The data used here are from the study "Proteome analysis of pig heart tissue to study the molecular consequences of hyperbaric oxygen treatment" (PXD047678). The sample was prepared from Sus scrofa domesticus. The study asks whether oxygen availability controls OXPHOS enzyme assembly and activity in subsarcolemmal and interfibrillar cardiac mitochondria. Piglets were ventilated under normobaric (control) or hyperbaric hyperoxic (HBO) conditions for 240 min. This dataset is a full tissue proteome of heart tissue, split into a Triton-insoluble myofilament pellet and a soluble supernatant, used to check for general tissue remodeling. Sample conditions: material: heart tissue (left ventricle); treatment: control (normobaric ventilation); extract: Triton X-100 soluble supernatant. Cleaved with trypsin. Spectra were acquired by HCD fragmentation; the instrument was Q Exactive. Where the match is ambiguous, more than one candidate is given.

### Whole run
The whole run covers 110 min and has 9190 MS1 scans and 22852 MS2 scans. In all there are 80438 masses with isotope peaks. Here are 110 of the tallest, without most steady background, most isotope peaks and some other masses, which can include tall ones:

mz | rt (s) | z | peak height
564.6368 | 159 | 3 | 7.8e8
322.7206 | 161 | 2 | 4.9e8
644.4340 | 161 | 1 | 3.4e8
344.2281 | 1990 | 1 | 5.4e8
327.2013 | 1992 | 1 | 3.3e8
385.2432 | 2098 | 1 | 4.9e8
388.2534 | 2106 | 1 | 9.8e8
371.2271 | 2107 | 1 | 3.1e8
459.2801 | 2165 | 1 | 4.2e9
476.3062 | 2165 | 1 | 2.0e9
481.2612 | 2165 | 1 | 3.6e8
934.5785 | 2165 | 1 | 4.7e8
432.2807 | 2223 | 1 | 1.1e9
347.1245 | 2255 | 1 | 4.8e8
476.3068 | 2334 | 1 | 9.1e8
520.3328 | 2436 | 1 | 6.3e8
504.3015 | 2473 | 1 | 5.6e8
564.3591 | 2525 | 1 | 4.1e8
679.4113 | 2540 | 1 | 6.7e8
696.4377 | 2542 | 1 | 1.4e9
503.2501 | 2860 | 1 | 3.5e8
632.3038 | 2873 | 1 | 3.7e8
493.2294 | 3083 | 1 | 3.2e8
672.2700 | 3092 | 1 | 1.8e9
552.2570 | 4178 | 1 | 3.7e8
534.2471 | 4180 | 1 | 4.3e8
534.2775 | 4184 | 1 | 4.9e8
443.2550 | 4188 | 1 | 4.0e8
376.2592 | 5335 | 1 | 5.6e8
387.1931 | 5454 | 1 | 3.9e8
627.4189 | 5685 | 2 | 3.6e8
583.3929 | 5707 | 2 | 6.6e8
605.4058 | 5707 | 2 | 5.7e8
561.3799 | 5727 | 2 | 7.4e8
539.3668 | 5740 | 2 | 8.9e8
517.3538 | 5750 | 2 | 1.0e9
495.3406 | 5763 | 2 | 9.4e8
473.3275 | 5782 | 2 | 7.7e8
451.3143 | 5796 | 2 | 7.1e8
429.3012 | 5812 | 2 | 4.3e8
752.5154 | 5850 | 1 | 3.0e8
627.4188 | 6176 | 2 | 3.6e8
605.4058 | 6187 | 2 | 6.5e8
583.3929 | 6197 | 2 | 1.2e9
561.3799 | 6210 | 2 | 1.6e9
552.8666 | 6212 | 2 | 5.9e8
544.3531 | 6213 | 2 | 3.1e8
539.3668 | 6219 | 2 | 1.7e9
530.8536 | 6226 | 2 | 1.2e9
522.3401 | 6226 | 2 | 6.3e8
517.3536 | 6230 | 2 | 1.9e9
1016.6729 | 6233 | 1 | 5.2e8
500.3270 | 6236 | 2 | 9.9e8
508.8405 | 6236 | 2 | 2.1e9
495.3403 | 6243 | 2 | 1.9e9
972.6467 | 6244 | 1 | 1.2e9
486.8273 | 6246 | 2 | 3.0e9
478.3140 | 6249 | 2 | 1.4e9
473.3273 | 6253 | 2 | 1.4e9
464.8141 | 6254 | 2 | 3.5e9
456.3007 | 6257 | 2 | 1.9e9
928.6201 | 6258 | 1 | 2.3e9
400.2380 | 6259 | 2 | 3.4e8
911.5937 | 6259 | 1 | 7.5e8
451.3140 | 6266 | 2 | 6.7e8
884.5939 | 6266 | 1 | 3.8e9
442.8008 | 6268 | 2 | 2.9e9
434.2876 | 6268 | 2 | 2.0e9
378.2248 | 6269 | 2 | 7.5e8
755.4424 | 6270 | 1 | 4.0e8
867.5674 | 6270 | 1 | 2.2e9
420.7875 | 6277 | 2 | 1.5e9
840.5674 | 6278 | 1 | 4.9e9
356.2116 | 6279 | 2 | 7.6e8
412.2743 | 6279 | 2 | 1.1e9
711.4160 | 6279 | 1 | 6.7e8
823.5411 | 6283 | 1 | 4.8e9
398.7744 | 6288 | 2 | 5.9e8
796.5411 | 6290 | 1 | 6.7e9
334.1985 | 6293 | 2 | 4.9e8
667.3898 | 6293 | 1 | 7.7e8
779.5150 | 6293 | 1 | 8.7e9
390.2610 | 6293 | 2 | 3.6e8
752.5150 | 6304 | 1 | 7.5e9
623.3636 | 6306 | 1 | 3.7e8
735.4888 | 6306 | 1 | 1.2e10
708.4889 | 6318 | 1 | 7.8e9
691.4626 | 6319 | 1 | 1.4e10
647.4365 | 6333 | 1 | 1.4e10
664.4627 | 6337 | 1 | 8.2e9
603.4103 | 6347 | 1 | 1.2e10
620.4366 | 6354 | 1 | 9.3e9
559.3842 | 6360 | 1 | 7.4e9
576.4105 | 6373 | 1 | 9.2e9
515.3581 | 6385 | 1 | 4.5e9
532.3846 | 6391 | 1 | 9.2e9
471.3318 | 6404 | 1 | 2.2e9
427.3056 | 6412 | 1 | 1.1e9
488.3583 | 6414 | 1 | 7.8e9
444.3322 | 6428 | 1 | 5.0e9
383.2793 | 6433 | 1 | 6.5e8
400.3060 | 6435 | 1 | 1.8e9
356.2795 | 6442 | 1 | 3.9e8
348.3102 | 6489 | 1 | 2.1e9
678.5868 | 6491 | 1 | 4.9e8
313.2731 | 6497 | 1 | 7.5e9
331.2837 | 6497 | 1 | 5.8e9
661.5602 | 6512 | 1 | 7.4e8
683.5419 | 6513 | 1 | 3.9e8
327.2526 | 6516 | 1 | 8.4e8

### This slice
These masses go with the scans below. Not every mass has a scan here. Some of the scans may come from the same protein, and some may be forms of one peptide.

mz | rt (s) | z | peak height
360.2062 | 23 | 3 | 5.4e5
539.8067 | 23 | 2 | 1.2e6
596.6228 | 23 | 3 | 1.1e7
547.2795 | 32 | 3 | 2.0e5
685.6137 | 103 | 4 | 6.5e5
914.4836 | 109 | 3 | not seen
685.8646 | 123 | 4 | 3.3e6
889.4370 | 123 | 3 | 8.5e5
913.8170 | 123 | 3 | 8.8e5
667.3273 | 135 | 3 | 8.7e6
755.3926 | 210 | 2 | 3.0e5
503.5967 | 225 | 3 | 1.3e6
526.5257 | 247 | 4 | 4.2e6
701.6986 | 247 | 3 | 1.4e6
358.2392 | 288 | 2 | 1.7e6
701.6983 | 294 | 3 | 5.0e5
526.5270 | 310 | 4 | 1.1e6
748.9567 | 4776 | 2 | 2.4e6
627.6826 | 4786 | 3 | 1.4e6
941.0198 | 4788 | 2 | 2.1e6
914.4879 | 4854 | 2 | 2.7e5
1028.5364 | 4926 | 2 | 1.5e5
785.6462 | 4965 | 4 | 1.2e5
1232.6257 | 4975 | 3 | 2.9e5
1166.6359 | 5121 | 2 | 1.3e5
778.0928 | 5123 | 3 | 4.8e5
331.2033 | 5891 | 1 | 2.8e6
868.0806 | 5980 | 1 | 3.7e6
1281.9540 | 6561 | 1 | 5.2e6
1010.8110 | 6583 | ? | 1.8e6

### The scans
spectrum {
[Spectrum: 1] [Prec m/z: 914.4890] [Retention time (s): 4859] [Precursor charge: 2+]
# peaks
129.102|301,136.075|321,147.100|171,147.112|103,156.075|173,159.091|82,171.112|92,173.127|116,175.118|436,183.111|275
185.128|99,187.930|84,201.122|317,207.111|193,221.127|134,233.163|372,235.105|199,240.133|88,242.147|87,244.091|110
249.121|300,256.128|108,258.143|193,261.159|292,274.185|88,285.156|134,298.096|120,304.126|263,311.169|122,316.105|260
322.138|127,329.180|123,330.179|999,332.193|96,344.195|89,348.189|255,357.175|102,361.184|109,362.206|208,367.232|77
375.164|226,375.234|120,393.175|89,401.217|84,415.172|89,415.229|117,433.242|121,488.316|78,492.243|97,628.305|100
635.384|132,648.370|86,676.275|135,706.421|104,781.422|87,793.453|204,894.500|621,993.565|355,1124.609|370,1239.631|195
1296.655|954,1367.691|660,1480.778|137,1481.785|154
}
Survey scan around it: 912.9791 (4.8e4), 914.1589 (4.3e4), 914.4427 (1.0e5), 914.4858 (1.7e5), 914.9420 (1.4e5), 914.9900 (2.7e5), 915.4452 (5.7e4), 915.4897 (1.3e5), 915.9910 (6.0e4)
Peak assignments: 175.118 is y1, 274.185 is y2, 375.234 is y3, 488.316 is y4, 635.384 is y5, 706.421 is y6, 793.453 is y7, 894.500 is y8, 993.565 is y9, 1124.609 is y10, 1239.631 is y11, 1296.655 is y12, 1367.691 is y13, 1480.778 is y14, 201.122 is b2, 348.189 is b3, 183.111 is b2-18, 330.179 is b3-18, 173.127 is a2, 185.128 is LA internal, 221.127 is TF-28 internal, 233.163 is FL-28 internal, 242.147 is LAG internal, 244.091 is AGD internal, 249.121 is TF internal, 261.159 is FL internal, 332.193 is FLA internal, 344.195 is TFL-18 internal, 357.175 is LAGD internal, 362.206 is TFL internal, 433.242 is TFLA internal, 1481.785 is y14 iso1
Peptide call: VTFLAGDMVTSAFLTVR, secure, 99%
Source protein: Obscurin (OBSCN, A0A8W4FKS7)

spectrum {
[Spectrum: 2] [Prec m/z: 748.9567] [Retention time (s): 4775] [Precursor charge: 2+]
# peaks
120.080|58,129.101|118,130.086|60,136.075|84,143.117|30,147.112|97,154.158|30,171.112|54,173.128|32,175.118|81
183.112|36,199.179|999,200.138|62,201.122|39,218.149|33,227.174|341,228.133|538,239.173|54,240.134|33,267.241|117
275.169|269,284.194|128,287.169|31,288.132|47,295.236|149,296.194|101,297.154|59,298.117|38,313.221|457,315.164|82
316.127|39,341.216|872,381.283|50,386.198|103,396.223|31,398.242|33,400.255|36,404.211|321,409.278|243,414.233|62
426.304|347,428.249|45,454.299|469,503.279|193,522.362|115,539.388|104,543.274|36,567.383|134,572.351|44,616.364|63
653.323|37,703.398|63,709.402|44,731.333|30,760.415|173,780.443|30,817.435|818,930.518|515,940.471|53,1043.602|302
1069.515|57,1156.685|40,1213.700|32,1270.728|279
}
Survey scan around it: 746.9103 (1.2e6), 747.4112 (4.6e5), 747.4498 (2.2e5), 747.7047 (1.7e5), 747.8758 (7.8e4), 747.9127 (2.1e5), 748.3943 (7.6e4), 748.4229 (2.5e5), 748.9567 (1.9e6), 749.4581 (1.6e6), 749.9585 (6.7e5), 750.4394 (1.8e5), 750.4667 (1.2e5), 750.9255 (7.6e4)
Peak assignments: 147.112 is y1, 218.149 is y2, 275.169 is y3, 404.211 is y4, 503.279 is y5, 616.364 is y6, 703.398 is y7, 760.415 is y8, 817.435 is y9, 930.518 is y10, 1043.602 is y11, 1156.685 is y12, 1213.700 is y13, 1270.728 is y14, 227.174 is b2, 284.194 is b3, 341.216 is b4, 454.299 is b5, 567.383 is b6, 129.101 is y1-18, 130.086 is y1-17, 200.138 is y2-18, 201.122 is y2-17, 386.198 is y4-18, 199.179 is a2, 313.221 is a4, 426.304 is a5, 539.388 is a6, 143.117 is IG-28 internal, 171.112 is IG internal, 228.133 is IGG internal, 315.164 is LGGS internal
Peptide call: IIGGLLLGGSLVEGAK, secure, 99%
Source protein: Ryanodine receptor 2 (A0A4X1UPM2)

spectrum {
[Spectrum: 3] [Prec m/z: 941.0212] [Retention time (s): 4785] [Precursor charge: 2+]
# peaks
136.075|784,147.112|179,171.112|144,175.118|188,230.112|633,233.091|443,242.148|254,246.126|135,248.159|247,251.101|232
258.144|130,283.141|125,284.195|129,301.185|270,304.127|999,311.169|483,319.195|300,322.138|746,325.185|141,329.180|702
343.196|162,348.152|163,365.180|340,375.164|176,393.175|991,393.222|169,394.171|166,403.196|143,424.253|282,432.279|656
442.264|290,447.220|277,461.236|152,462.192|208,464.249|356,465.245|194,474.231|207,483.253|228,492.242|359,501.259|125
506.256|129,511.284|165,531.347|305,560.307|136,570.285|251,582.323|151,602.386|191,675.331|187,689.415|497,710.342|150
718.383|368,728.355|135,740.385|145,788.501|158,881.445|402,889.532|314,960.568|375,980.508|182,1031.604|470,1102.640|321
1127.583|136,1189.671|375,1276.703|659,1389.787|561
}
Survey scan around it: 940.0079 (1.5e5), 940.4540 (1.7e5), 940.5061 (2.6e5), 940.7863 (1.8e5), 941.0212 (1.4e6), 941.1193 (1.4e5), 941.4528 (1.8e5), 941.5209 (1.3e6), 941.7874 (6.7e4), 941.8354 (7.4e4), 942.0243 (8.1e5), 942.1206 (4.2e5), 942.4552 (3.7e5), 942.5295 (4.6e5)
Peak assignments: 147.112 is y1, 248.159 is y2, 319.195 is y3, 432.279 is y4, 531.347 is y5, 602.386 is y6, 689.415 is y7, 889.532 is y9, 960.568 is y10, 1031.604 is y11, 1102.640 is y12, 1189.671 is y13, 1276.703 is y14, 1389.787 is y15, 251.101 is b2, 322.138 is b3, 393.175 is b4, 492.242 is b5, 301.185 is y3-18, 233.091 is b2-18, 304.127 is b3-18, 375.164 is b4-18, 474.231 is b5-18, 365.180 is a4, 464.249 is a5, 171.112 is AV internal, 230.112 is SAA internal, 242.148 is AAV internal, 258.144 is VSA internal, 284.195 is AVL internal, 329.180 is SAAV internal, 343.196 is AATV internal, 136.075 is imm Y
Peptide call: YSAAVLSSAAATVSAVLATK, secure, 99%
Source protein: PDZ and LIM domain 5 (PDLIM5, A0A8D1KNL1)

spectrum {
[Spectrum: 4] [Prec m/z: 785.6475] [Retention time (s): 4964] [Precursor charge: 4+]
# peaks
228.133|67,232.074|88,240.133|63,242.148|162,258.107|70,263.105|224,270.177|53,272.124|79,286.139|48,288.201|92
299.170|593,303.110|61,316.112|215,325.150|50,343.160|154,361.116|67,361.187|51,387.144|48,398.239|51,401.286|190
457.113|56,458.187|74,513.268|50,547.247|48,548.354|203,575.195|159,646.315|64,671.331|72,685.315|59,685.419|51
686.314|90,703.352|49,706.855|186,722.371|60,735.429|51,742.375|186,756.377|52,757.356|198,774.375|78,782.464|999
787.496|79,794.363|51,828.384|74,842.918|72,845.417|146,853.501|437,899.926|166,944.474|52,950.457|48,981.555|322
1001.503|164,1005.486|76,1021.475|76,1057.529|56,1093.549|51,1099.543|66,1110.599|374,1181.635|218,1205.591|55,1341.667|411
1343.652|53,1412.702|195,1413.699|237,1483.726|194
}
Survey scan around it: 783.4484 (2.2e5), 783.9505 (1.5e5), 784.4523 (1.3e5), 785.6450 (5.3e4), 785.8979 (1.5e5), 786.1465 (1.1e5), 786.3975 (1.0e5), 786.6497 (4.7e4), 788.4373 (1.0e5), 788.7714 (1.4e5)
Peak assignments: 288.201 is y2, 401.286 is y3, 548.354 is y4, 685.419 is y5, 782.464 is y6, 853.501 is y7, 981.555 is y8, 1110.599 is y9, 1181.635 is y10, 1341.667 is y11, 671.331 is y11^2+, 1412.702 is y12, 706.855 is y12^2+, 1483.726 is y13, 742.375 is y13^2+, 899.926 is y16^2+, 299.170 is b3, 774.375 is b8, 845.417 is b9, 944.474 is b10, 1001.503 is b11, 686.314 is b7-17, 757.356 is b8-17, 828.384 is b9-17, 228.133 is QV internal, 232.074 is AC[Carbamidomethyl] internal, 242.148 is LQ internal, 258.107 is EQ internal, 272.124 is AEA internal, 286.139 is VDA internal, 303.110 is AAC[Carbamidomethyl] internal, 316.112 is DAE internal, 343.160 is QVD internal, 361.116 is C[Carbamidomethyl]AE internal, 361.187 is AFAA internal, 398.239 is VGLQ internal, 1413.699 is y12 iso1
Peptide call: NAIGEAFAAVGLQVDAEAAC[Carbamidomethyl]AEQAPHFLLR, secure, 99%
Source protein: Obscurin (OBSCN, A0A8W4FKS7)

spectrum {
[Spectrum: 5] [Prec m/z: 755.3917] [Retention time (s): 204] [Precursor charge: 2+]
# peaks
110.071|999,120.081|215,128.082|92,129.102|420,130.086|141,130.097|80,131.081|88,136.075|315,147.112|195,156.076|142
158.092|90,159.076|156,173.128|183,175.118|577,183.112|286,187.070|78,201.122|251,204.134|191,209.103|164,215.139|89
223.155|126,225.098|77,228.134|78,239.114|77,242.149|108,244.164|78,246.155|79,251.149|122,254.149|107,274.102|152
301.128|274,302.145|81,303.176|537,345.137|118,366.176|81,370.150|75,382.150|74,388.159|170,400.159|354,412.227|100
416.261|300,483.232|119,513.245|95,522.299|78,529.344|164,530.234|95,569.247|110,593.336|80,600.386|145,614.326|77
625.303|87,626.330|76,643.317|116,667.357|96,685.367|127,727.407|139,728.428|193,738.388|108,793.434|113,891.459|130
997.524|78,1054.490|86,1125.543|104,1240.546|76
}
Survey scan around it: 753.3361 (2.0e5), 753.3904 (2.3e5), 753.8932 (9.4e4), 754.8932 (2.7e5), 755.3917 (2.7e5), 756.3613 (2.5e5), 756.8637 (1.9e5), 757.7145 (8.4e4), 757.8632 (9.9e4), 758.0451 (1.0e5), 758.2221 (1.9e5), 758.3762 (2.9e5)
Peak assignments: 147.112 is y1, 204.134 is y2, 400.159 is b3, 513.245 is b4, 626.330 is b5, 129.102 is y1-18, 130.086 is y1-17, 382.150 is b3-18, 228.134 is AVG internal, 366.176 is DHI internal, 110.071 is imm H, 120.081 is imm F, 136.075 is imm Y
Peptide call: FDHILYTGSTAVGK isolated at M+1, probable, 85% or something else, outside chance, 15%
Source protein: Aldehyde dehydrogenase family 3 member A2 (A0A8D1HL72)

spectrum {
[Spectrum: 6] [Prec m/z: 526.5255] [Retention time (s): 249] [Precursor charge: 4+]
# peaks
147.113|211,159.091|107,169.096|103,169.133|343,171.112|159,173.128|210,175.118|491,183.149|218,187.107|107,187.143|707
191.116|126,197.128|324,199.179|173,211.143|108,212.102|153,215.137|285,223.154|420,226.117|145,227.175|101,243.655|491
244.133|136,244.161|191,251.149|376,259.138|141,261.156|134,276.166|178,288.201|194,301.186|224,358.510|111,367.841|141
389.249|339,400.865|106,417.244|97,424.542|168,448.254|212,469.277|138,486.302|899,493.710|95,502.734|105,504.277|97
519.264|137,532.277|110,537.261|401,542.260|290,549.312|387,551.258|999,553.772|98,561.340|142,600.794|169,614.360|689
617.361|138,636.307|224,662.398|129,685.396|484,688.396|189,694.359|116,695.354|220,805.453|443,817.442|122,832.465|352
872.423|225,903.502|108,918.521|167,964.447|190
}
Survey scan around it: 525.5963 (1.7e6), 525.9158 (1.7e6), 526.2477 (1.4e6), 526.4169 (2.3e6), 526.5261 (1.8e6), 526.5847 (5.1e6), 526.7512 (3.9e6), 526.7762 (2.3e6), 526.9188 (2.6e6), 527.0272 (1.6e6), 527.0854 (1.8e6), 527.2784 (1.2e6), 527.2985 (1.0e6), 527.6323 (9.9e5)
Peak assignments: 175.118 is y1, 276.166 is y2, 389.249 is y3, 486.302 is y4, 243.655 is y4^2+, 614.360 is y6, 685.396 is y7, 832.465 is y8, 903.502 is y9, 197.128 is b2, 964.447 is b9, 551.258 is b10^2+, 367.841 is b10^3+, 600.794 is b11^2+, 400.865 is b11^3+, 636.307 is b12^2+, 424.542 is b12^3+, 259.138 is y2-17, 469.277 is y4-17, 169.133 is a2, 169.096 is AP internal, 171.112 is VA internal, 183.149 is PI-28 internal, 187.143 is IT-28 internal, 211.143 is PI internal, 215.137 is IT internal, 226.117 is GAP internal
Peptide call: PVM[Oxidation]EGPHTVHVAFAGAPITR, probable, 90% or PVMEGP[Oxidation]HTVHVAFAGAPITR, outside chance, 5%
The peaks do not settle the modification site.
Source protein: Filamin C (FLNC, A0A8D0QL10)

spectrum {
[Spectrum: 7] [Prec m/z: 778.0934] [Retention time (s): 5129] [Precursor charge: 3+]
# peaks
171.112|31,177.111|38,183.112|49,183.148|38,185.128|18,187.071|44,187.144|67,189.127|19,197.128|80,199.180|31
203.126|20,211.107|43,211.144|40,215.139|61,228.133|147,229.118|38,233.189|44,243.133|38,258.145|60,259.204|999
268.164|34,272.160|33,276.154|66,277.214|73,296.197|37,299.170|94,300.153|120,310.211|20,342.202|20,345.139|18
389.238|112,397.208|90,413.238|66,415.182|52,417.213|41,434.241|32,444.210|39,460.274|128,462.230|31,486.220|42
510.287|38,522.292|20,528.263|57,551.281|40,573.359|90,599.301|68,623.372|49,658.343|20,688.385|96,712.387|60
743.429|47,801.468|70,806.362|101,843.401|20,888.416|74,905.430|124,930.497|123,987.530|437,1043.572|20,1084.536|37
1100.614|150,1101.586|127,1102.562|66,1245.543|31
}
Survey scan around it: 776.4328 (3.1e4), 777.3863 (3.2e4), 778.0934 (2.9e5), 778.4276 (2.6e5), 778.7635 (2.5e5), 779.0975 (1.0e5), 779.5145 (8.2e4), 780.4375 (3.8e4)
Peak assignments: 276.154 is y2, 389.238 is y3, 460.274 is y4, 573.359 is y5, 688.385 is y6, 801.468 is y7, 987.530 is y9, 1100.614 is y10, 228.133 is b2, 299.170 is b3, 462.230 is b4, 806.362 is b7, 905.430 is b8, 258.145 is y2-18, 211.107 is b2-17, 434.241 is a4, 171.112 is LG internal, 185.128 is LA internal, 187.071 is GE internal, 187.144 is LT-28 internal, 197.128 is LT-18 internal, 215.139 is LT internal, 229.118 is EV internal, 243.133 is EI internal, 300.153 is LGE internal, 342.202 is EVL internal, 345.139 is SQE internal, 413.238 is ILGE internal, 415.182 is GEID internal, 444.210 is SQEV internal
Peptide call: LNAYSQEVLTILGEIDLALEK, secure, 99%
Source protein: Aldehyde dehydrogenase family 3 member A2 (A0A8D1HL72)

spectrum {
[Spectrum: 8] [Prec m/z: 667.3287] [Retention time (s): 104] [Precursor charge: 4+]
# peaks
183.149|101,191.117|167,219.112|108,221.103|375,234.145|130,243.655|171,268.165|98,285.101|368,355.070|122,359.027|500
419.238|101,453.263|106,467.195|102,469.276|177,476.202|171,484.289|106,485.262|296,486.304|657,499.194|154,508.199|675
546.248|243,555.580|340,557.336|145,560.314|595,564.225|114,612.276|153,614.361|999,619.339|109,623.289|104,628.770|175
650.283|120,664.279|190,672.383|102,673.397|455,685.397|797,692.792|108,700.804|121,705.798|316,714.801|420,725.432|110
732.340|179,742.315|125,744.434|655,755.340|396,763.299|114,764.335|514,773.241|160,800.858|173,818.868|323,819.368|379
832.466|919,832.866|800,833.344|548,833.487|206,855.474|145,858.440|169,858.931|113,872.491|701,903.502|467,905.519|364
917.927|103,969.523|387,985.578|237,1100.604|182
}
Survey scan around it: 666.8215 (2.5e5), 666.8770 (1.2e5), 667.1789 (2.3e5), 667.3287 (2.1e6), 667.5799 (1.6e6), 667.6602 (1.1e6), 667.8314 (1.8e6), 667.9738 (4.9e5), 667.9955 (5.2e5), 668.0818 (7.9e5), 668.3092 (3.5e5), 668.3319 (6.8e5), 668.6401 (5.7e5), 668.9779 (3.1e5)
Peak assignments: 486.304 is y4, 243.655 is y4^2+, 557.336 is y5, 614.361 is y6, 685.397 is y7, 832.466 is y8, 903.502 is y9, 564.225 is b4, 664.279 is b11^2+, 714.801 is b12^2+, 764.335 is b13^2+, 832.866 is b14^2+, 555.580 is b14^3+, 917.927 is b16^2+, 612.276 is b16^3+, 469.276 is y4-17, 705.798 is b12-18^2+, 755.340 is b13-18^2+, 191.117 is AF-28 internal, 219.112 is AF internal
Peptide call: C[Pyro-carbamidomethyl]TYRPVM[Oxidation]EGPHTVHVAFAGAPITR, outside chance, 35% or something else, favoured, 65%
Source protein: Filamin C (FLNC, A0A8D0QL10), if the peptide is right

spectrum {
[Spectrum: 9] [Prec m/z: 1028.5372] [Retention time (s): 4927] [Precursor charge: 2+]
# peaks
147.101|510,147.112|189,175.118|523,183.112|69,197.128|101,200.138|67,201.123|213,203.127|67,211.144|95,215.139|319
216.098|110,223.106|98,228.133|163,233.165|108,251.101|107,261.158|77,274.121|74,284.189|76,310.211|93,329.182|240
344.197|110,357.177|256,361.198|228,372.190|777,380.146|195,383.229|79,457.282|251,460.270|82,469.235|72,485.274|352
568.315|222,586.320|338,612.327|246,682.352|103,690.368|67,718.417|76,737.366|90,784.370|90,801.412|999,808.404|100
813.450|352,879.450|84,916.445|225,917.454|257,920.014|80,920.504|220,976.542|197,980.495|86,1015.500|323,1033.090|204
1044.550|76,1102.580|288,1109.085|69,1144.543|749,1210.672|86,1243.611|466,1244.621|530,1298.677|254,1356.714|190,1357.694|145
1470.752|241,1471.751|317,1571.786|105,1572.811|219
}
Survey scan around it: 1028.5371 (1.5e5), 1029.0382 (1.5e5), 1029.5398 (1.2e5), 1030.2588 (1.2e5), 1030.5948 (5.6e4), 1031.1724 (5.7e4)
Peak assignments: 175.118 is y1, 361.198 is y2, 460.270 is y3, 801.412 is y6, 916.445 is y7, 1015.500 is y8, 1144.543 is y9, 1243.611 is y10, 1356.714 is y11, 1470.752 is y12, 1571.786 is y13, 372.190 is b3, 485.274 is b4, 586.320 is b5, 813.450 is b7, 568.315 is b5-18, 682.352 is b6-18, 344.197 is a3, 457.282 is a4, 197.128 is LT-18 internal, 200.138 is NL-28 internal, 215.139 is LT internal, 216.098 is TN internal, 228.133 is NL internal, 233.165 is FL-28 internal, 261.158 is FL internal, 329.182 is LTN internal, 917.454 is y7 iso1, 1244.621 is y10 iso1, 1471.751 is y12 iso1
Peptide call: [Gln->pyro-Glu]-QFLLTNLVEVDGHFVWR, secure, 99%
Source protein: sn-1-specific diacylglycerol lipase ABHD11 (A0A8D0ZIS6)

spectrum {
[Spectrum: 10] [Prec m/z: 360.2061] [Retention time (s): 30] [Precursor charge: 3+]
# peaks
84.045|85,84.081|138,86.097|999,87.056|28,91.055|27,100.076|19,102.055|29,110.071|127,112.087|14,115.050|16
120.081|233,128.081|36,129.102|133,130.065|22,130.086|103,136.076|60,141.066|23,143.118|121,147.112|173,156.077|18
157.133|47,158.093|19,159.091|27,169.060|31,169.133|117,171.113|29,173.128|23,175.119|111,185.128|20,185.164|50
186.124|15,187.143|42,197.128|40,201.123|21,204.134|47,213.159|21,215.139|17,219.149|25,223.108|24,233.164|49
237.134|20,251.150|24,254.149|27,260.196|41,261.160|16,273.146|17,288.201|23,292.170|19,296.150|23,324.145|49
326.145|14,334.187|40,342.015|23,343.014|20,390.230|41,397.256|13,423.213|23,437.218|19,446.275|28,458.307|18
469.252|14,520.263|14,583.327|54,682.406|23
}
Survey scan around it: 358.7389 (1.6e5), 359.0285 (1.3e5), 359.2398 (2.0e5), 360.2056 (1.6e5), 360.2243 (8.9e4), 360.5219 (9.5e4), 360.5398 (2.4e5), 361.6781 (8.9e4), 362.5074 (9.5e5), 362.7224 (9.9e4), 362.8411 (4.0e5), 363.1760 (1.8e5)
Peak assignments: 147.112 is y1, 260.196 is y2, 446.275 is y3, 583.327 is y4, 292.170 is y4^2+, 682.406 is y5, 390.230 is y6^2+, 129.102 is y1-18, 130.086 is y1-17, 169.060 is b2-18, 102.055 is a1, 143.118 is GI-28 internal, 169.133 is PV-28 internal, 171.113 is GI internal, 197.128 is PV internal, 237.134 is VH internal, 296.150 is HW-28 internal, 324.145 is HW internal, 334.187 is PVH internal, 423.213 is VHW internal, 520.263 is PVHW internal, 84.045 is imm E-18, 84.081 is imm K-17, 86.097 is imm L/I, 110.071 is imm H, 159.091 is imm W
Peptide call: EGIPVHWLK, secure, 99%
Source protein: Obscurin (OBSCN, A0A8W4FKS7)

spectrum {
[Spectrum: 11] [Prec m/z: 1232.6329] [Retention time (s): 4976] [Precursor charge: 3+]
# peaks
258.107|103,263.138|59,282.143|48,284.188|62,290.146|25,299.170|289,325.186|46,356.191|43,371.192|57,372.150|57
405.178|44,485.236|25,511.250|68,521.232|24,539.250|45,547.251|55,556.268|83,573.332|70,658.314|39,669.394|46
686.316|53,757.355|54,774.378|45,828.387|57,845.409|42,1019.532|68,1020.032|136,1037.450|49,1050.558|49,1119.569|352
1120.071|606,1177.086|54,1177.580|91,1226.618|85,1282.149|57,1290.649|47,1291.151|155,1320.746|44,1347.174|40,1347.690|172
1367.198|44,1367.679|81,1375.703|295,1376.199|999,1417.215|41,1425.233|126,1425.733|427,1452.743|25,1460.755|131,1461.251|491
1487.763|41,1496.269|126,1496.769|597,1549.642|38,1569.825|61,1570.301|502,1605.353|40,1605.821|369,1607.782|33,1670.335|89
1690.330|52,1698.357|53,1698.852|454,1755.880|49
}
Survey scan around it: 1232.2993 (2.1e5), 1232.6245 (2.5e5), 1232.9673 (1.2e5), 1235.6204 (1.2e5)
Peak assignments: 573.332 is y5, 1019.532 is y18^2+, 1119.569 is y20^2+, 1177.086 is y21^2+, 1226.618 is y22^2+, 1291.151 is y23^2+, 1347.690 is y24^2+, 1376.199 is y25^2+, 1425.733 is y26^2+, 1461.251 is y27^2+, 1496.769 is y28^2+, 1570.301 is y29^2+, 1605.821 is y30^2+, 1670.335 is y31^2+, 1698.852 is y32^2+, 299.170 is b3, 356.191 is b4, 485.236 is b5, 556.268 is b6, 774.378 is b8, 845.409 is b9, 1282.149 is y23-18^2+, 1367.198 is y25-18^2+, 1367.679 is y25-17^2+, 1417.215 is y26-17^2+, 1452.743 is y27-17^2+, 1487.763 is y28-18^2+, 1690.330 is y32-17^2+, 282.143 is b3-17, 539.250 is b6-17, 686.316 is b7-17, 757.355 is b8-17, 828.387 is b9-17, 258.107 is EQ internal, 371.192 is AIGE internal, 405.178 is GEAF internal, 1020.032 is y18^2+ iso1, 1120.071 is y20^2+ iso1, 1177.580 is y21^2+ iso1
Peptide call: NAIGEAFAAVGLQ[Deamidated]VDAEAAC[Carbamidomethyl]AEQAPHFLLRPTSIR isolated at M+1, probable, 85% or something else, outside chance, 15%
Source protein: Obscurin (OBSCN, A0A8W4FKS7)

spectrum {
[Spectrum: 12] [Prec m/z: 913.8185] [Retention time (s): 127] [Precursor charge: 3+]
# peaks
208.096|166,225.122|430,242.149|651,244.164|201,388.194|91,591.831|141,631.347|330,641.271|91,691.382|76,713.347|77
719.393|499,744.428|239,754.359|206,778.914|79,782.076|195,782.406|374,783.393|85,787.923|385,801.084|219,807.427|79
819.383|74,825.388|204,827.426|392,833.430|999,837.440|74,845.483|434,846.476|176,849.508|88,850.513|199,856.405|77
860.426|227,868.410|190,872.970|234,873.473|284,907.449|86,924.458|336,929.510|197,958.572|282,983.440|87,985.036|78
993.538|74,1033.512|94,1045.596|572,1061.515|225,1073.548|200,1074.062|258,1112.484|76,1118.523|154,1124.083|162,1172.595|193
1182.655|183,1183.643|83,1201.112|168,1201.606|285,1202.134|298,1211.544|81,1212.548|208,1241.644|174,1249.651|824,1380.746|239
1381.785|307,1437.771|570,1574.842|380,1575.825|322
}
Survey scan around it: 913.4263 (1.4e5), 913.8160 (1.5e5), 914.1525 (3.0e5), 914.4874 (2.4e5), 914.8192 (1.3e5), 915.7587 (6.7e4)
Peak assignments: 631.347 is y5, 744.428 is y6, 845.483 is y7, 958.572 is y8, 1045.596 is y9, 1182.655 is y10, 591.831 is y10^2+, 1380.746 is y12, 1437.771 is y13, 719.393 is y13^2+, 1574.842 is y14, 787.923 is y14^2+, 872.970 is y16^2+, 929.510 is y17^2+, 993.538 is y18^2+, 1073.548 is y19^2+, 1124.083 is y20^2+, 1172.595 is y21^2+, 1201.112 is y22^2+, 801.084 is y22^3+, 1249.651 is y23^2+, 833.430 is y23^3+, 242.149 is b2, 754.359 is b7, 778.914 is y14-18^2+, 985.036 is y18-17^2+, 225.122 is b2-17, 641.271 is PGPTC[Carbamidomethyl]Q internal, 873.473 is y16^2+ iso1, 1201.606 is y22^2+ iso1
Peptide call: LQPGPTC[Carbamidomethyl]QLAVHGPTHSLTLSQLQR, secure, 99%
Source protein: Obscurin (OBSCN, A0A8W4FKS7)

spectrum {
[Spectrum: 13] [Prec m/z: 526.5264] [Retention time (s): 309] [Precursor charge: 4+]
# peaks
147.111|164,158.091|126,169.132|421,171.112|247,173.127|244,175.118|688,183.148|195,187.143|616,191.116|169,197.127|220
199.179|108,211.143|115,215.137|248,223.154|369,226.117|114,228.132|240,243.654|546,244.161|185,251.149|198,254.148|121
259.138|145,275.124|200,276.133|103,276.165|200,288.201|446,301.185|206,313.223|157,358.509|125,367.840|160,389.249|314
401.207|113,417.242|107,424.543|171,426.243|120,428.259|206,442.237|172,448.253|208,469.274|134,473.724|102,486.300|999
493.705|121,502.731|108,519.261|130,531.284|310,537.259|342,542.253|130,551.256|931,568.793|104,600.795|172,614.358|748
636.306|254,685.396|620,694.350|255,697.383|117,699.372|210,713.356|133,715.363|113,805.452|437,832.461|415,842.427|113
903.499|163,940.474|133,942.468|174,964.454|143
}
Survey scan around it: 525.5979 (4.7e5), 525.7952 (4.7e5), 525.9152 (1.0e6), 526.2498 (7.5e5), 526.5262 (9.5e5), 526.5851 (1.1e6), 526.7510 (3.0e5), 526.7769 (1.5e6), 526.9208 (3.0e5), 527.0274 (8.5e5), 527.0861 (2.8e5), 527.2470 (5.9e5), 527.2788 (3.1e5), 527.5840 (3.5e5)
Same precursor as scan 6. Recurring here: scan 6's y2, y3, y4, y4^2+, y6, y7, y8 and y9.
Peak assignments: 175.118 is y1, 276.165 is y2, 389.249 is y3, 486.300 is y4, 243.654 is y4^2+, 614.358 is y6, 685.396 is y7, 832.461 is y8, 903.499 is y9, 197.127 is b2, 964.454 is b9, 551.256 is b10^2+, 367.840 is b10^3+, 600.795 is b11^2+, 636.306 is b12^2+, 424.543 is b12^3+, 158.091 is y1-17, 259.138 is y2-17, 469.274 is y4-17, 473.724 is b9-18^2+, 542.253 is b10-18^2+, 169.132 is a2, 171.112 is VA internal, 183.148 is PI-28 internal, 187.143 is IT-28 internal, 211.143 is PI internal, 215.137 is IT internal, 226.117 is GAP internal, 276.133 is FAG internal
Peptide call: PVM[Oxidation]EGPHTVHVAFAGAPITR, probable, 90% or PVMEGP[Oxidation]HTVHVAFAGAPITR, outside chance, 5%
The peaks do not settle the modification site.
Source protein: Filamin C (FLNC, A0A8D0QL10)

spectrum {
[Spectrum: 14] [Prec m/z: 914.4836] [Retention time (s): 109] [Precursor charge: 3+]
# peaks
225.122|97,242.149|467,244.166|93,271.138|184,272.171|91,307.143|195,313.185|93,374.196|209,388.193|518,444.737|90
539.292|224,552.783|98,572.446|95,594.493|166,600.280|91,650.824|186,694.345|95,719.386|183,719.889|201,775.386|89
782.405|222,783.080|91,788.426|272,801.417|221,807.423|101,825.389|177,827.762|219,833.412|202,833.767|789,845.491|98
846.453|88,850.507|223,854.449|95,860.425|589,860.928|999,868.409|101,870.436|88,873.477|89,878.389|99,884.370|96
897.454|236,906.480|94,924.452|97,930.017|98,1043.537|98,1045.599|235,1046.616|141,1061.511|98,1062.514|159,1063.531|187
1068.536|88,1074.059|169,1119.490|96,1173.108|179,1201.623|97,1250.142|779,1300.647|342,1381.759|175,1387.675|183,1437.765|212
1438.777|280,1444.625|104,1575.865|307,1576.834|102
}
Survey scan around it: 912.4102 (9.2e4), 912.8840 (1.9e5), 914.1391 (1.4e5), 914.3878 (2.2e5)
Peak assignments: 846.453 is y7, 1381.759 is y12, 1438.777 is y13, 719.889 is y13^2+, 788.426 is y14^2+, 873.477 is y16^2+, 930.017 is y17^2+, 1074.059 is y19^2+, 1173.108 is y21^2+, 1201.623 is y22^2+, 801.417 is y22^3+, 1250.142 is y23^2+, 833.767 is y23^3+, 242.149 is b2, 225.122 is b2-17, 600.280 is PTC[Carbamidomethyl]QL internal
Peptide call: LQPGPTC[Carbamidomethyl]QLAVHGPTHSLTLSQ[Deamidated]LQR isolated at M+1, outside chance, 30% or LQPGPTC[Carbamidomethyl]QLAVHGPTHSLTLSQLQ[Deamidated]R isolated at M+1, outside chance, 30% or something else, uncertain, 40%
Source protein: Obscurin (OBSCN, A0A8W4FKS7), if the peptide is right

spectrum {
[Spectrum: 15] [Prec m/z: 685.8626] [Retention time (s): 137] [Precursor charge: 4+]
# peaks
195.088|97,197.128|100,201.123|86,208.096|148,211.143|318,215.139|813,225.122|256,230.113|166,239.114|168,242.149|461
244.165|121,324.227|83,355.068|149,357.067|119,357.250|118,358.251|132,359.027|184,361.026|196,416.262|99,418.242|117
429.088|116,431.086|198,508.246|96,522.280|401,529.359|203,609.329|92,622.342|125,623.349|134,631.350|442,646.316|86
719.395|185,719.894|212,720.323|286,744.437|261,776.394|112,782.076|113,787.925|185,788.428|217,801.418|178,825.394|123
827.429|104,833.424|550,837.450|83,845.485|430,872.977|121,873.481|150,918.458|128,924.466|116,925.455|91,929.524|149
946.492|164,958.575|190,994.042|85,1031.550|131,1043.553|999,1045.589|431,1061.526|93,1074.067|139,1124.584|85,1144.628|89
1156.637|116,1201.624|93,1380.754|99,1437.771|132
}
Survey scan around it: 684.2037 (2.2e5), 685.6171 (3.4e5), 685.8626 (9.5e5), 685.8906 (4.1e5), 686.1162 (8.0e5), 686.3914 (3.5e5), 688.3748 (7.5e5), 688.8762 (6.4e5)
Compared with scan 12, the neutral mass is about 0.99 Da heavier. Recurring here: scan 12's y8, y9, y12, y13, y13^2+, y14^2+, y16^2+ and y17^2+. Moved by the same mass, divided by the ion's charge: that scan's y18^2+ to 994.042, y20^2+ to 1124.584, y22^2+ to 1201.624, y22^3+ to 801.418.
Peak assignments: 416.262 is y3, 631.350 is y5, 744.437 is y6, 845.485 is y7, 958.575 is y8, 1045.589 is y9, 1380.754 is y12, 1437.771 is y13, 719.395 is y13^2+, 787.925 is y14^2+, 837.450 is y15^2+, 872.977 is y16^2+, 929.524 is y17^2+, 994.042 is y18^2+, 1074.067 is y19^2+, 1124.584 is y20^2+, 1201.624 is y22^2+, 801.418 is y22^3+, 242.149 is b2, 225.122 is b2-17, 719.894 is y13^2+ iso1, 788.428 is y14^2+ iso1, 873.481 is y16^2+ iso1
Peptide call: LQPGPTC[Carbamidomethyl]Q[Deamidated]LAVHGPTHSLTLSQLQR, probable, 95% or LQPGPTC[Carbamidomethyl]QLAVHGPTHSLTLSQLQR isolated at M+1, outside chance, 5%
A deamidated peptide is hard to tell from a heavier isotope of the unmodified one.
Source protein: Obscurin (OBSCN, A0A8W4FKS7)

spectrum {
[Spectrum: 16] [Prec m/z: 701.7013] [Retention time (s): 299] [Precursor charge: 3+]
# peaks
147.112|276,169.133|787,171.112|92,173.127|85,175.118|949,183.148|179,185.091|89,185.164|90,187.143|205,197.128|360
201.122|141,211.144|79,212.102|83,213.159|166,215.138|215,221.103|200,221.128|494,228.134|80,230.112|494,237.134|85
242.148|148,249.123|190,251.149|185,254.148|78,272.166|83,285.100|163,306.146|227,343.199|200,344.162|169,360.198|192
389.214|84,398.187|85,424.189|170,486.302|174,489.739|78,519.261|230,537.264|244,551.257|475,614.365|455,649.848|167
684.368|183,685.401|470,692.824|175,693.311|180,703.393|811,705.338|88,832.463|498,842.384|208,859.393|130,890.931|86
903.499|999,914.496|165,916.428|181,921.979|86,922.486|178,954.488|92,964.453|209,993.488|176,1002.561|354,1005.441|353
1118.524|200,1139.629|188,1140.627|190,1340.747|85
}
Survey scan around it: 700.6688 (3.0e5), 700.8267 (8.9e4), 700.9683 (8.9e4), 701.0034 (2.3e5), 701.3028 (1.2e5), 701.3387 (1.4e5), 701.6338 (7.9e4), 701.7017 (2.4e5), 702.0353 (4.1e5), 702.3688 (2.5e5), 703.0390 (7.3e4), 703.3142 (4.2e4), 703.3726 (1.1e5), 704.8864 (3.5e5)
The same neutral mass as scan 13, at another charge and at about the same time. Recurring here: scan 13's b9, b10^2+, y1, y4, y6, y7, y8 and y9.
Peak assignments: 175.118 is y1, 486.302 is y4, 614.365 is y6, 685.401 is y7, 343.199 is y7^2+, 832.463 is y8, 903.499 is y9, 1002.561 is y10, 1139.629 is y11, 197.128 is b2, 344.162 is b3, 964.453 is b9, 551.257 is b10^2+, 424.189 is b8-18^2+, 169.133 is a2, 171.112 is VA internal, 173.127 is TV-28 internal, 183.148 is PI-28 internal, 187.143 is IT-28 internal, 201.122 is TV internal, 211.144 is PI internal, 215.138 is IT internal, 237.134 is VH internal, 389.214 is VAFA internal, 1140.627 is y11 iso1
Peptide call: PVM[Oxidation]EGPHTVHVAFAGAPITR, secure, 98%
Source protein: Filamin C (FLNC, A0A8D0QL10)

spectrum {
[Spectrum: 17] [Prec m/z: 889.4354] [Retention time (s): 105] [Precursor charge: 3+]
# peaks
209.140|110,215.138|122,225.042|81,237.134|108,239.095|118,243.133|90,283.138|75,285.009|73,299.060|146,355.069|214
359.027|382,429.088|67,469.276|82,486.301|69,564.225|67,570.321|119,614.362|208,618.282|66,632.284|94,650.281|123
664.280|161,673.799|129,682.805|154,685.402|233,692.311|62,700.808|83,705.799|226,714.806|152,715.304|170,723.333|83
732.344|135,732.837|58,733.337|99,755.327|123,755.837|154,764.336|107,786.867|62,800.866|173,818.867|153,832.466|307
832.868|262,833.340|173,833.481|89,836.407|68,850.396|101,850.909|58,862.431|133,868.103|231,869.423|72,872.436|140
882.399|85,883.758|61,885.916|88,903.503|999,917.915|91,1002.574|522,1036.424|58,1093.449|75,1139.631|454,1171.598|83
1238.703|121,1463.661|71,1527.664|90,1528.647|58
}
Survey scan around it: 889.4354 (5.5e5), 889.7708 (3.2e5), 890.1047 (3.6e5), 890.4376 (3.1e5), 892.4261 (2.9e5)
Compared with scan 16, this peptide measures about 563.20 Da heavier. Shared peaks include scan 16's y4, y6, y7, y8, y9, y10 and y11. Moved by the same mass, divided by the ion's charge: scan 16's b9 to 1527.664 (b13 here), b10^2+ to 832.868 (b14^2+ here).
Peak assignments: 486.301 is y4, 614.362 is y6, 685.402 is y7, 832.466 is y8, 903.503 is y9, 1002.574 is y10, 1139.631 is y11, 570.321 is y11^2+, 1238.703 is y12, 564.225 is b4, 1036.424 is b8, 1093.449 is b9, 664.280 is b11^2+, 714.806 is b12^2+, 1527.664 is b13, 764.336 is b13^2+, 832.868 is b14^2+, 882.399 is b15^2+, 917.915 is b16^2+, 469.276 is y4-17, 705.799 is b12-18^2+, 755.327 is b13-18^2+, 755.837 is b13-17^2+, 868.103 is p-64^3+, 883.758 is p-17^3+, 209.140 is VH-28 internal, 215.138 is IT internal, 237.134 is VH internal, 715.304 is b12^2+ iso1
Peptide call: C[Pyro-carbamidomethyl]TYRPVM[Oxidation]EGPHTVHVAFAGAPITR, favoured, 65% or something else, outside chance, 35%
Source protein: Filamin C (FLNC, A0A8D0QL10), if the peptide is right

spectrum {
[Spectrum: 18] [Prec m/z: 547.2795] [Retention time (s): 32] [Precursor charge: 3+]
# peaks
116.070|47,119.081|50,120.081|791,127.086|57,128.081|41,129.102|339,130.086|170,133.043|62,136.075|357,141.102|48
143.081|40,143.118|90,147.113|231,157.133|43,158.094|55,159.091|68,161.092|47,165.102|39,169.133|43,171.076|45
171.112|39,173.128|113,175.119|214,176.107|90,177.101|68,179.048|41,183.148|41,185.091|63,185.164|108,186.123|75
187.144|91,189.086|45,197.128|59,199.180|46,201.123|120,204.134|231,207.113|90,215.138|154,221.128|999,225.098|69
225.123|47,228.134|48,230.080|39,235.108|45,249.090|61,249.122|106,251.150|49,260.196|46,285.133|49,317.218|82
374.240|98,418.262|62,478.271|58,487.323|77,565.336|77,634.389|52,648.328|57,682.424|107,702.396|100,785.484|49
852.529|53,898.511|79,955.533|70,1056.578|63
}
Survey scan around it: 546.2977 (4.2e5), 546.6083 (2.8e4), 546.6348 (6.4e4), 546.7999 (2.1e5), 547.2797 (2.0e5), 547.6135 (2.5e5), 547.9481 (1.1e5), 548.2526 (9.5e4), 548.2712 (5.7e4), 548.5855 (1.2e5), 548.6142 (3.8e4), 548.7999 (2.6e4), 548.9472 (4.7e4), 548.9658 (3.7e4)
Peak assignments: 147.113 is y1, 204.134 is y2, 317.218 is y3, 418.262 is y4, 565.336 is y5, 702.396 is y6, 898.511 is y8, 955.533 is y9, 478.271 is y9^2+, 1056.578 is y10, 249.122 is b2, 129.102 is y1-18, 130.086 is y1-17, 186.123 is y2-18, 201.123 is y4-17^2+, 221.128 is a2, 143.118 is IG-28 internal, 161.092 is ST-28 internal, 169.133 is PV-28 internal, 171.076 is ST-18 internal, 171.112 is IG internal, 187.144 is TI-28 internal, 189.086 is ST internal, 197.128 is PV internal, 207.113 is FS-28 internal, 215.138 is TI internal, 235.108 is FS internal, 249.090 is TM[Oxidation] internal, 285.133 is HF internal, 120.081 is imm F
Peptide call: TFSTM[Oxidation]TGPVHFTIGK, secure, 99%
Source protein: Obscurin (OBSCN, A0A8W4FKS7)

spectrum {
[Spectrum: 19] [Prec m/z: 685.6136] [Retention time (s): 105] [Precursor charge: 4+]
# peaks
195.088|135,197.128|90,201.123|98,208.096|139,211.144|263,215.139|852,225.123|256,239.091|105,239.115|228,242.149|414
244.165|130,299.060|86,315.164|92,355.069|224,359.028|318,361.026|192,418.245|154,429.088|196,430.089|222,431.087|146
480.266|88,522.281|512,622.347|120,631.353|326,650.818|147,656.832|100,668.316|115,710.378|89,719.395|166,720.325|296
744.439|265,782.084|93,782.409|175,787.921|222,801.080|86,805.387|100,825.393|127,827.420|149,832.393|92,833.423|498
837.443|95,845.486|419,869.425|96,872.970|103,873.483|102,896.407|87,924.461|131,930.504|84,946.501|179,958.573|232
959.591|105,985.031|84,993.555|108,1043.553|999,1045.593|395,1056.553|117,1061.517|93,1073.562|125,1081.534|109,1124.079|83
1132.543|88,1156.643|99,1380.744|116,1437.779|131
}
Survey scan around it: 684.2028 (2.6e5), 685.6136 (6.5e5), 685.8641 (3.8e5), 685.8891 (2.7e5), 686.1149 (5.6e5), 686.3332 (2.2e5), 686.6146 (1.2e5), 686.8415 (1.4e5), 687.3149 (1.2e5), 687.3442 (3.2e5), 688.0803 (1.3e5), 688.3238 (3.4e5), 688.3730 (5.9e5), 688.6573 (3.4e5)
Same neutral mass as scan 12, in a different charge state and at about the same time. Shared peaks include that scan's y13^2+, y14^2+, y16^2+, y18^2+, y19^2+, y20^2+, y22^3+ and y23^3+.
Peak assignments: 631.353 is y5, 744.439 is y6, 845.486 is y7, 958.573 is y8, 1045.593 is y9, 1380.744 is y12, 1437.779 is y13, 719.395 is y13^2+, 787.921 is y14^2+, 837.443 is y15^2+, 872.970 is y16^2+, 993.555 is y18^2+, 1073.562 is y19^2+, 1124.079 is y20^2+, 782.084 is y21^3+, 801.080 is y22^3+, 833.423 is y23^3+, 242.149 is b2, 710.378 is y13-18^2+, 985.031 is y18-17^2+, 225.123 is b2-17
Peptide call: LQPGPTC[Carbamidomethyl]QLAVHGPTHSLTLSQLQR, secure, 99%
Source protein: Obscurin (OBSCN, A0A8W4FKS7)

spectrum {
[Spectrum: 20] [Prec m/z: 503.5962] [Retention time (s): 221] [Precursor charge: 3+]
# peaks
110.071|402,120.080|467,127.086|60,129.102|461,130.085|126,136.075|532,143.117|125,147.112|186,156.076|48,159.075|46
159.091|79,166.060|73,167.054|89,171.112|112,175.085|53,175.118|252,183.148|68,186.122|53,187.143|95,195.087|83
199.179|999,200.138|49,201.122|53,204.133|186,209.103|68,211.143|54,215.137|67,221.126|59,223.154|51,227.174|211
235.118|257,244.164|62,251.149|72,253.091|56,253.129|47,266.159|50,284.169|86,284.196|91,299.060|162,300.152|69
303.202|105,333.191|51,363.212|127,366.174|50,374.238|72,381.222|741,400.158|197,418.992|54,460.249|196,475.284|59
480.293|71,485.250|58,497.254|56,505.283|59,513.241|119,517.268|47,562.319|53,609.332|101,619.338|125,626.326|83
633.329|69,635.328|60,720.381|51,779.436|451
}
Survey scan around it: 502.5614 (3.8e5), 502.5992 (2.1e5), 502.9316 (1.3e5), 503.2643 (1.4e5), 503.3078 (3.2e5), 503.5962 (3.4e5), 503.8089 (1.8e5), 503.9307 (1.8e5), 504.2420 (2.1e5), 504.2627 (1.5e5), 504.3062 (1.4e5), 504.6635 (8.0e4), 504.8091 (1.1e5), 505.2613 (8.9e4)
Peak assignments: 147.112 is y1, 204.133 is y2, 303.202 is y3, 374.238 is y4, 475.284 is y5, 562.319 is y6, 619.338 is y7, 720.381 is y8, 400.158 is b3, 513.241 is b4, 626.326 is b5, 129.102 is y1-18, 130.085 is y1-17, 186.122 is y2-18, 485.250 is a4, 366.174 is DHI internal, 110.071 is imm H, 120.080 is imm F, 136.075 is imm Y
Peptide call: FDHILYTGSTAVGK, secure, 99%
Source protein: Aldehyde dehydrogenase family 3 member A2 (A0A8D1HL72)
Looks chimeric with: LIGIEVPHK [z=2] - 227.174 is b2, 284.169 is y2, 284.196 is b3, 381.222 is y3, 480.293 is y4, 609.332 is y5, 779.436 is y7

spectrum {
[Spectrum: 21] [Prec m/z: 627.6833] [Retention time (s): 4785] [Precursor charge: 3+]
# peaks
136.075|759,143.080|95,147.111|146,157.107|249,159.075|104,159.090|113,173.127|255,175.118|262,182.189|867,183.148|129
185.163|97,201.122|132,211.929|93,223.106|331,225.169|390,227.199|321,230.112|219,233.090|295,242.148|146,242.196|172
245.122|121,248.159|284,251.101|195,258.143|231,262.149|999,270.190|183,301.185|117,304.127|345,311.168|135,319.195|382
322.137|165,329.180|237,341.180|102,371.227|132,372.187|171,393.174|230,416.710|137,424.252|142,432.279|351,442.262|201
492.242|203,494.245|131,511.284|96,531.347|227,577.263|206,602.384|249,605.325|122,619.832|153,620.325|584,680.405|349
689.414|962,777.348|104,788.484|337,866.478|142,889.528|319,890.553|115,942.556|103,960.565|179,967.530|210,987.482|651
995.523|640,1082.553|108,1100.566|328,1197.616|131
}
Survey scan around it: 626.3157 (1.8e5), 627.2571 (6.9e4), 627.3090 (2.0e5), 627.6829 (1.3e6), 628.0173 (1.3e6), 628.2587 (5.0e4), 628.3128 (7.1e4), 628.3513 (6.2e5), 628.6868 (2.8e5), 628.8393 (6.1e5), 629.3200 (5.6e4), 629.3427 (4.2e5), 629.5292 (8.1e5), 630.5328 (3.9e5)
The same neutral mass as scan 3, at another charge and at about the same time. Shared peaks include scan 3's y2, y3, y4, y5, y6, y7, y9 and y10.
Peak assignments: 147.111 is y1, 248.159 is y2, 319.195 is y3, 432.279 is y4, 531.347 is y5, 602.384 is y6, 689.414 is y7, 788.484 is y8, 889.528 is y9, 960.565 is y10, 251.101 is b2, 322.137 is b3, 393.174 is b4, 492.242 is b5, 605.325 is b6, 301.185 is y3-18, 942.556 is y10-18, 233.090 is b2-18, 304.127 is b3-18, 223.106 is a2, 230.112 is SAA internal, 242.148 is AAV internal, 258.143 is VSA internal, 329.180 is SAAV internal, 371.227 is AVLS internal, 136.075 is imm Y
Peptide call: YSAAVLSSAAATVSAVLATK, secure, 99%
Source protein: PDZ and LIM domain 5 (PDLIM5, A0A8D1KNL1)

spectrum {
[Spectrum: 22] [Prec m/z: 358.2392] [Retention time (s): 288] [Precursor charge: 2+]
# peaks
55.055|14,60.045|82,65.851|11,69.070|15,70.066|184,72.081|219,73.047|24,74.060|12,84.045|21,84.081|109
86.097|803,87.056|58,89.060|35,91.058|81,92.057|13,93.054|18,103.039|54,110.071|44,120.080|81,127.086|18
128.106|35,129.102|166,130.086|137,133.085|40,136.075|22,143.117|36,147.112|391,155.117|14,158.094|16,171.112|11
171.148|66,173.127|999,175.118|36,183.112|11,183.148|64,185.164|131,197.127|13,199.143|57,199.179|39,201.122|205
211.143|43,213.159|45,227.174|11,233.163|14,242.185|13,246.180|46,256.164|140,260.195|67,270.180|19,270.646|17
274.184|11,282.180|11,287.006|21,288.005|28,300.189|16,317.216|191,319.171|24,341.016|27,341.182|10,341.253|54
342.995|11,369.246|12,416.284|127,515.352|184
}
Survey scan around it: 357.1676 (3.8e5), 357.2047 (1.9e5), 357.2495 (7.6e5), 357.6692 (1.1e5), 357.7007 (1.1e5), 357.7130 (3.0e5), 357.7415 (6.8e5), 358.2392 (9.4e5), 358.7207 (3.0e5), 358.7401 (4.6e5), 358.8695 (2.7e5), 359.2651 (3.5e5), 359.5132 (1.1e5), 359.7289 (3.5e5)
Peak assignments: 147.112 is y1, 260.195 is y2, 317.216 is y3, 416.284 is y4, 515.352 is y5, 201.122 is b2, 300.189 is b3, 129.102 is y1-18, 130.086 is y1-17, 242.185 is y2-18, 183.112 is b2-18, 282.180 is b3-18, 60.045 is a1, 173.127 is a2, 143.117 is GL-28 internal, 171.112 is GL internal, 171.148 is VV-28 internal, 185.164 is LV-28 internal, 199.143 is VV internal, 213.159 is LV internal, 256.164 is VVG internal, 270.180 is VGL internal, 369.246 is LVVG internal, 72.081 is imm V, 84.081 is imm K-17, 86.097 is imm L/I
Peptide call: SLVVGLK, probable, 95%
Source protein: Protein-glutamine gamma-glutamyltransferase 2 (TGM2, A0A0B8RZZ6)

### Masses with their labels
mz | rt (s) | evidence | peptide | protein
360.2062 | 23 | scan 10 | EGIPVHWLK | OBSCN
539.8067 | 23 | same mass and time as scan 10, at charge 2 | EGIPVHWLK | OBSCN
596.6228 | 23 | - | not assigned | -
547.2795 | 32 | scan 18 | TFSTM[Oxidation]TGPVHFTIGK | OBSCN
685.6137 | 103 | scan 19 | LQPGPTC[Carbamidomethyl]QLAVHGPTHSLTLSQLQR | OBSCN
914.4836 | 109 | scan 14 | LQPGPTC[Carbamidomethyl]QLAVHGPTHSLTLSQ[Deamidated]LQR isolated at M+1 (only a guess) | OBSCN, if the peptide is right
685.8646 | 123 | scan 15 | LQPGPTC[Carbamidomethyl]Q[Deamidated]LAVHGPTHSLTLSQLQR | OBSCN
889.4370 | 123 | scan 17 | C[Pyro-carbamidomethyl]TYRPVM[Oxidation]EGPHTVHVAFAGAPITR (uncertain) | FLNC, if the peptide is right
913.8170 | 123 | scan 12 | LQPGPTC[Carbamidomethyl]QLAVHGPTHSLTLSQLQR | OBSCN
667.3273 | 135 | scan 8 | C[Pyro-carbamidomethyl]TYRPVM[Oxidation]EGPHTVHVAFAGAPITR (only a guess) | FLNC, if the peptide is right
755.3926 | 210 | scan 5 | FDHILYTGSTAVGK isolated at M+1 | Aldehyde dehydrogenase family 3 member A2 (A0A8D1HL72)
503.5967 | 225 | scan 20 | FDHILYTGSTAVGK | Aldehyde dehydrogenase family 3 member A2 (A0A8D1HL72)
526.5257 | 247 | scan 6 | PVM[Oxidation]EGPHTVHVAFAGAPITR (site uncertain) | FLNC
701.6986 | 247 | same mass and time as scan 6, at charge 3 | PVM[Oxidation]EGPHTVHVAFAGAPITR (site uncertain) | FLNC
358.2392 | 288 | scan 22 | SLVVGLK | TGM2
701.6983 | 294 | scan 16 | PVM[Oxidation]EGPHTVHVAFAGAPITR | FLNC
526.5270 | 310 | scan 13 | PVM[Oxidation]EGPHTVHVAFAGAPITR (site uncertain) | FLNC
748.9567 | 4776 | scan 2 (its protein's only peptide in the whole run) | IIGGLLLGGSLVEGAK | Ryanodine receptor 2 (A0A4X1UPM2) (rests on one peptide)
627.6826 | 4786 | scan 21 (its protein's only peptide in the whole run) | YSAAVLSSAAATVSAVLATK | PDLIM5 (rests on one peptide)
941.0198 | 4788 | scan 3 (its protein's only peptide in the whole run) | YSAAVLSSAAATVSAVLATK | PDLIM5 (rests on one peptide)
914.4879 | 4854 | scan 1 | VTFLAGDMVTSAFLTVR | OBSCN
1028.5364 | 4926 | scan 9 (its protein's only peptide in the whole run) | [Gln->pyro-Glu]-QFLLTNLVEVDGHFVWR | sn-1-specific diacylglycerol lipase ABHD11 (A0A8D0ZIS6) (rests on one peptide)
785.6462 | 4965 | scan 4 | NAIGEAFAAVGLQVDAEAAC[Carbamidomethyl]AEQAPHFLLR | OBSCN
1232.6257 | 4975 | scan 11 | NAIGEAFAAVGLQ[Deamidated]VDAEAAC[Carbamidomethyl]AEQAPHFLLRPTSIR isolated at M+1 | OBSCN
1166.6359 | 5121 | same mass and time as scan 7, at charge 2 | LNAYSQEVLTILGEIDLALEK | Aldehyde dehydrogenase family 3 member A2 (A0A8D1HL72)
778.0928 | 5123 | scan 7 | LNAYSQEVLTILGEIDLALEK | Aldehyde dehydrogenase family 3 member A2 (A0A8D1HL72)
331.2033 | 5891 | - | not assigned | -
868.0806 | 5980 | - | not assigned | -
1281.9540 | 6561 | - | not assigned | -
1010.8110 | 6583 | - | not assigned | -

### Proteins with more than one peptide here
- Scans 1, 4, 10, 11, 12, 15, 18 and 19: 6 peptides of Obscurin (OBSCN, A0A8W4FKS7). These scans cover residues 85-119, 2439-2463, 2738-2752, 3150-3158 and 5046-5062 of its 8518 residues. Scan 14 may belong here too.
- Scans 5, 7 and 20: 2 peptides of Aldehyde dehydrogenase family 3 member A2 (A0A8D1HL72). These scans cover residues 131-151 and 255-268 of its 578 residues.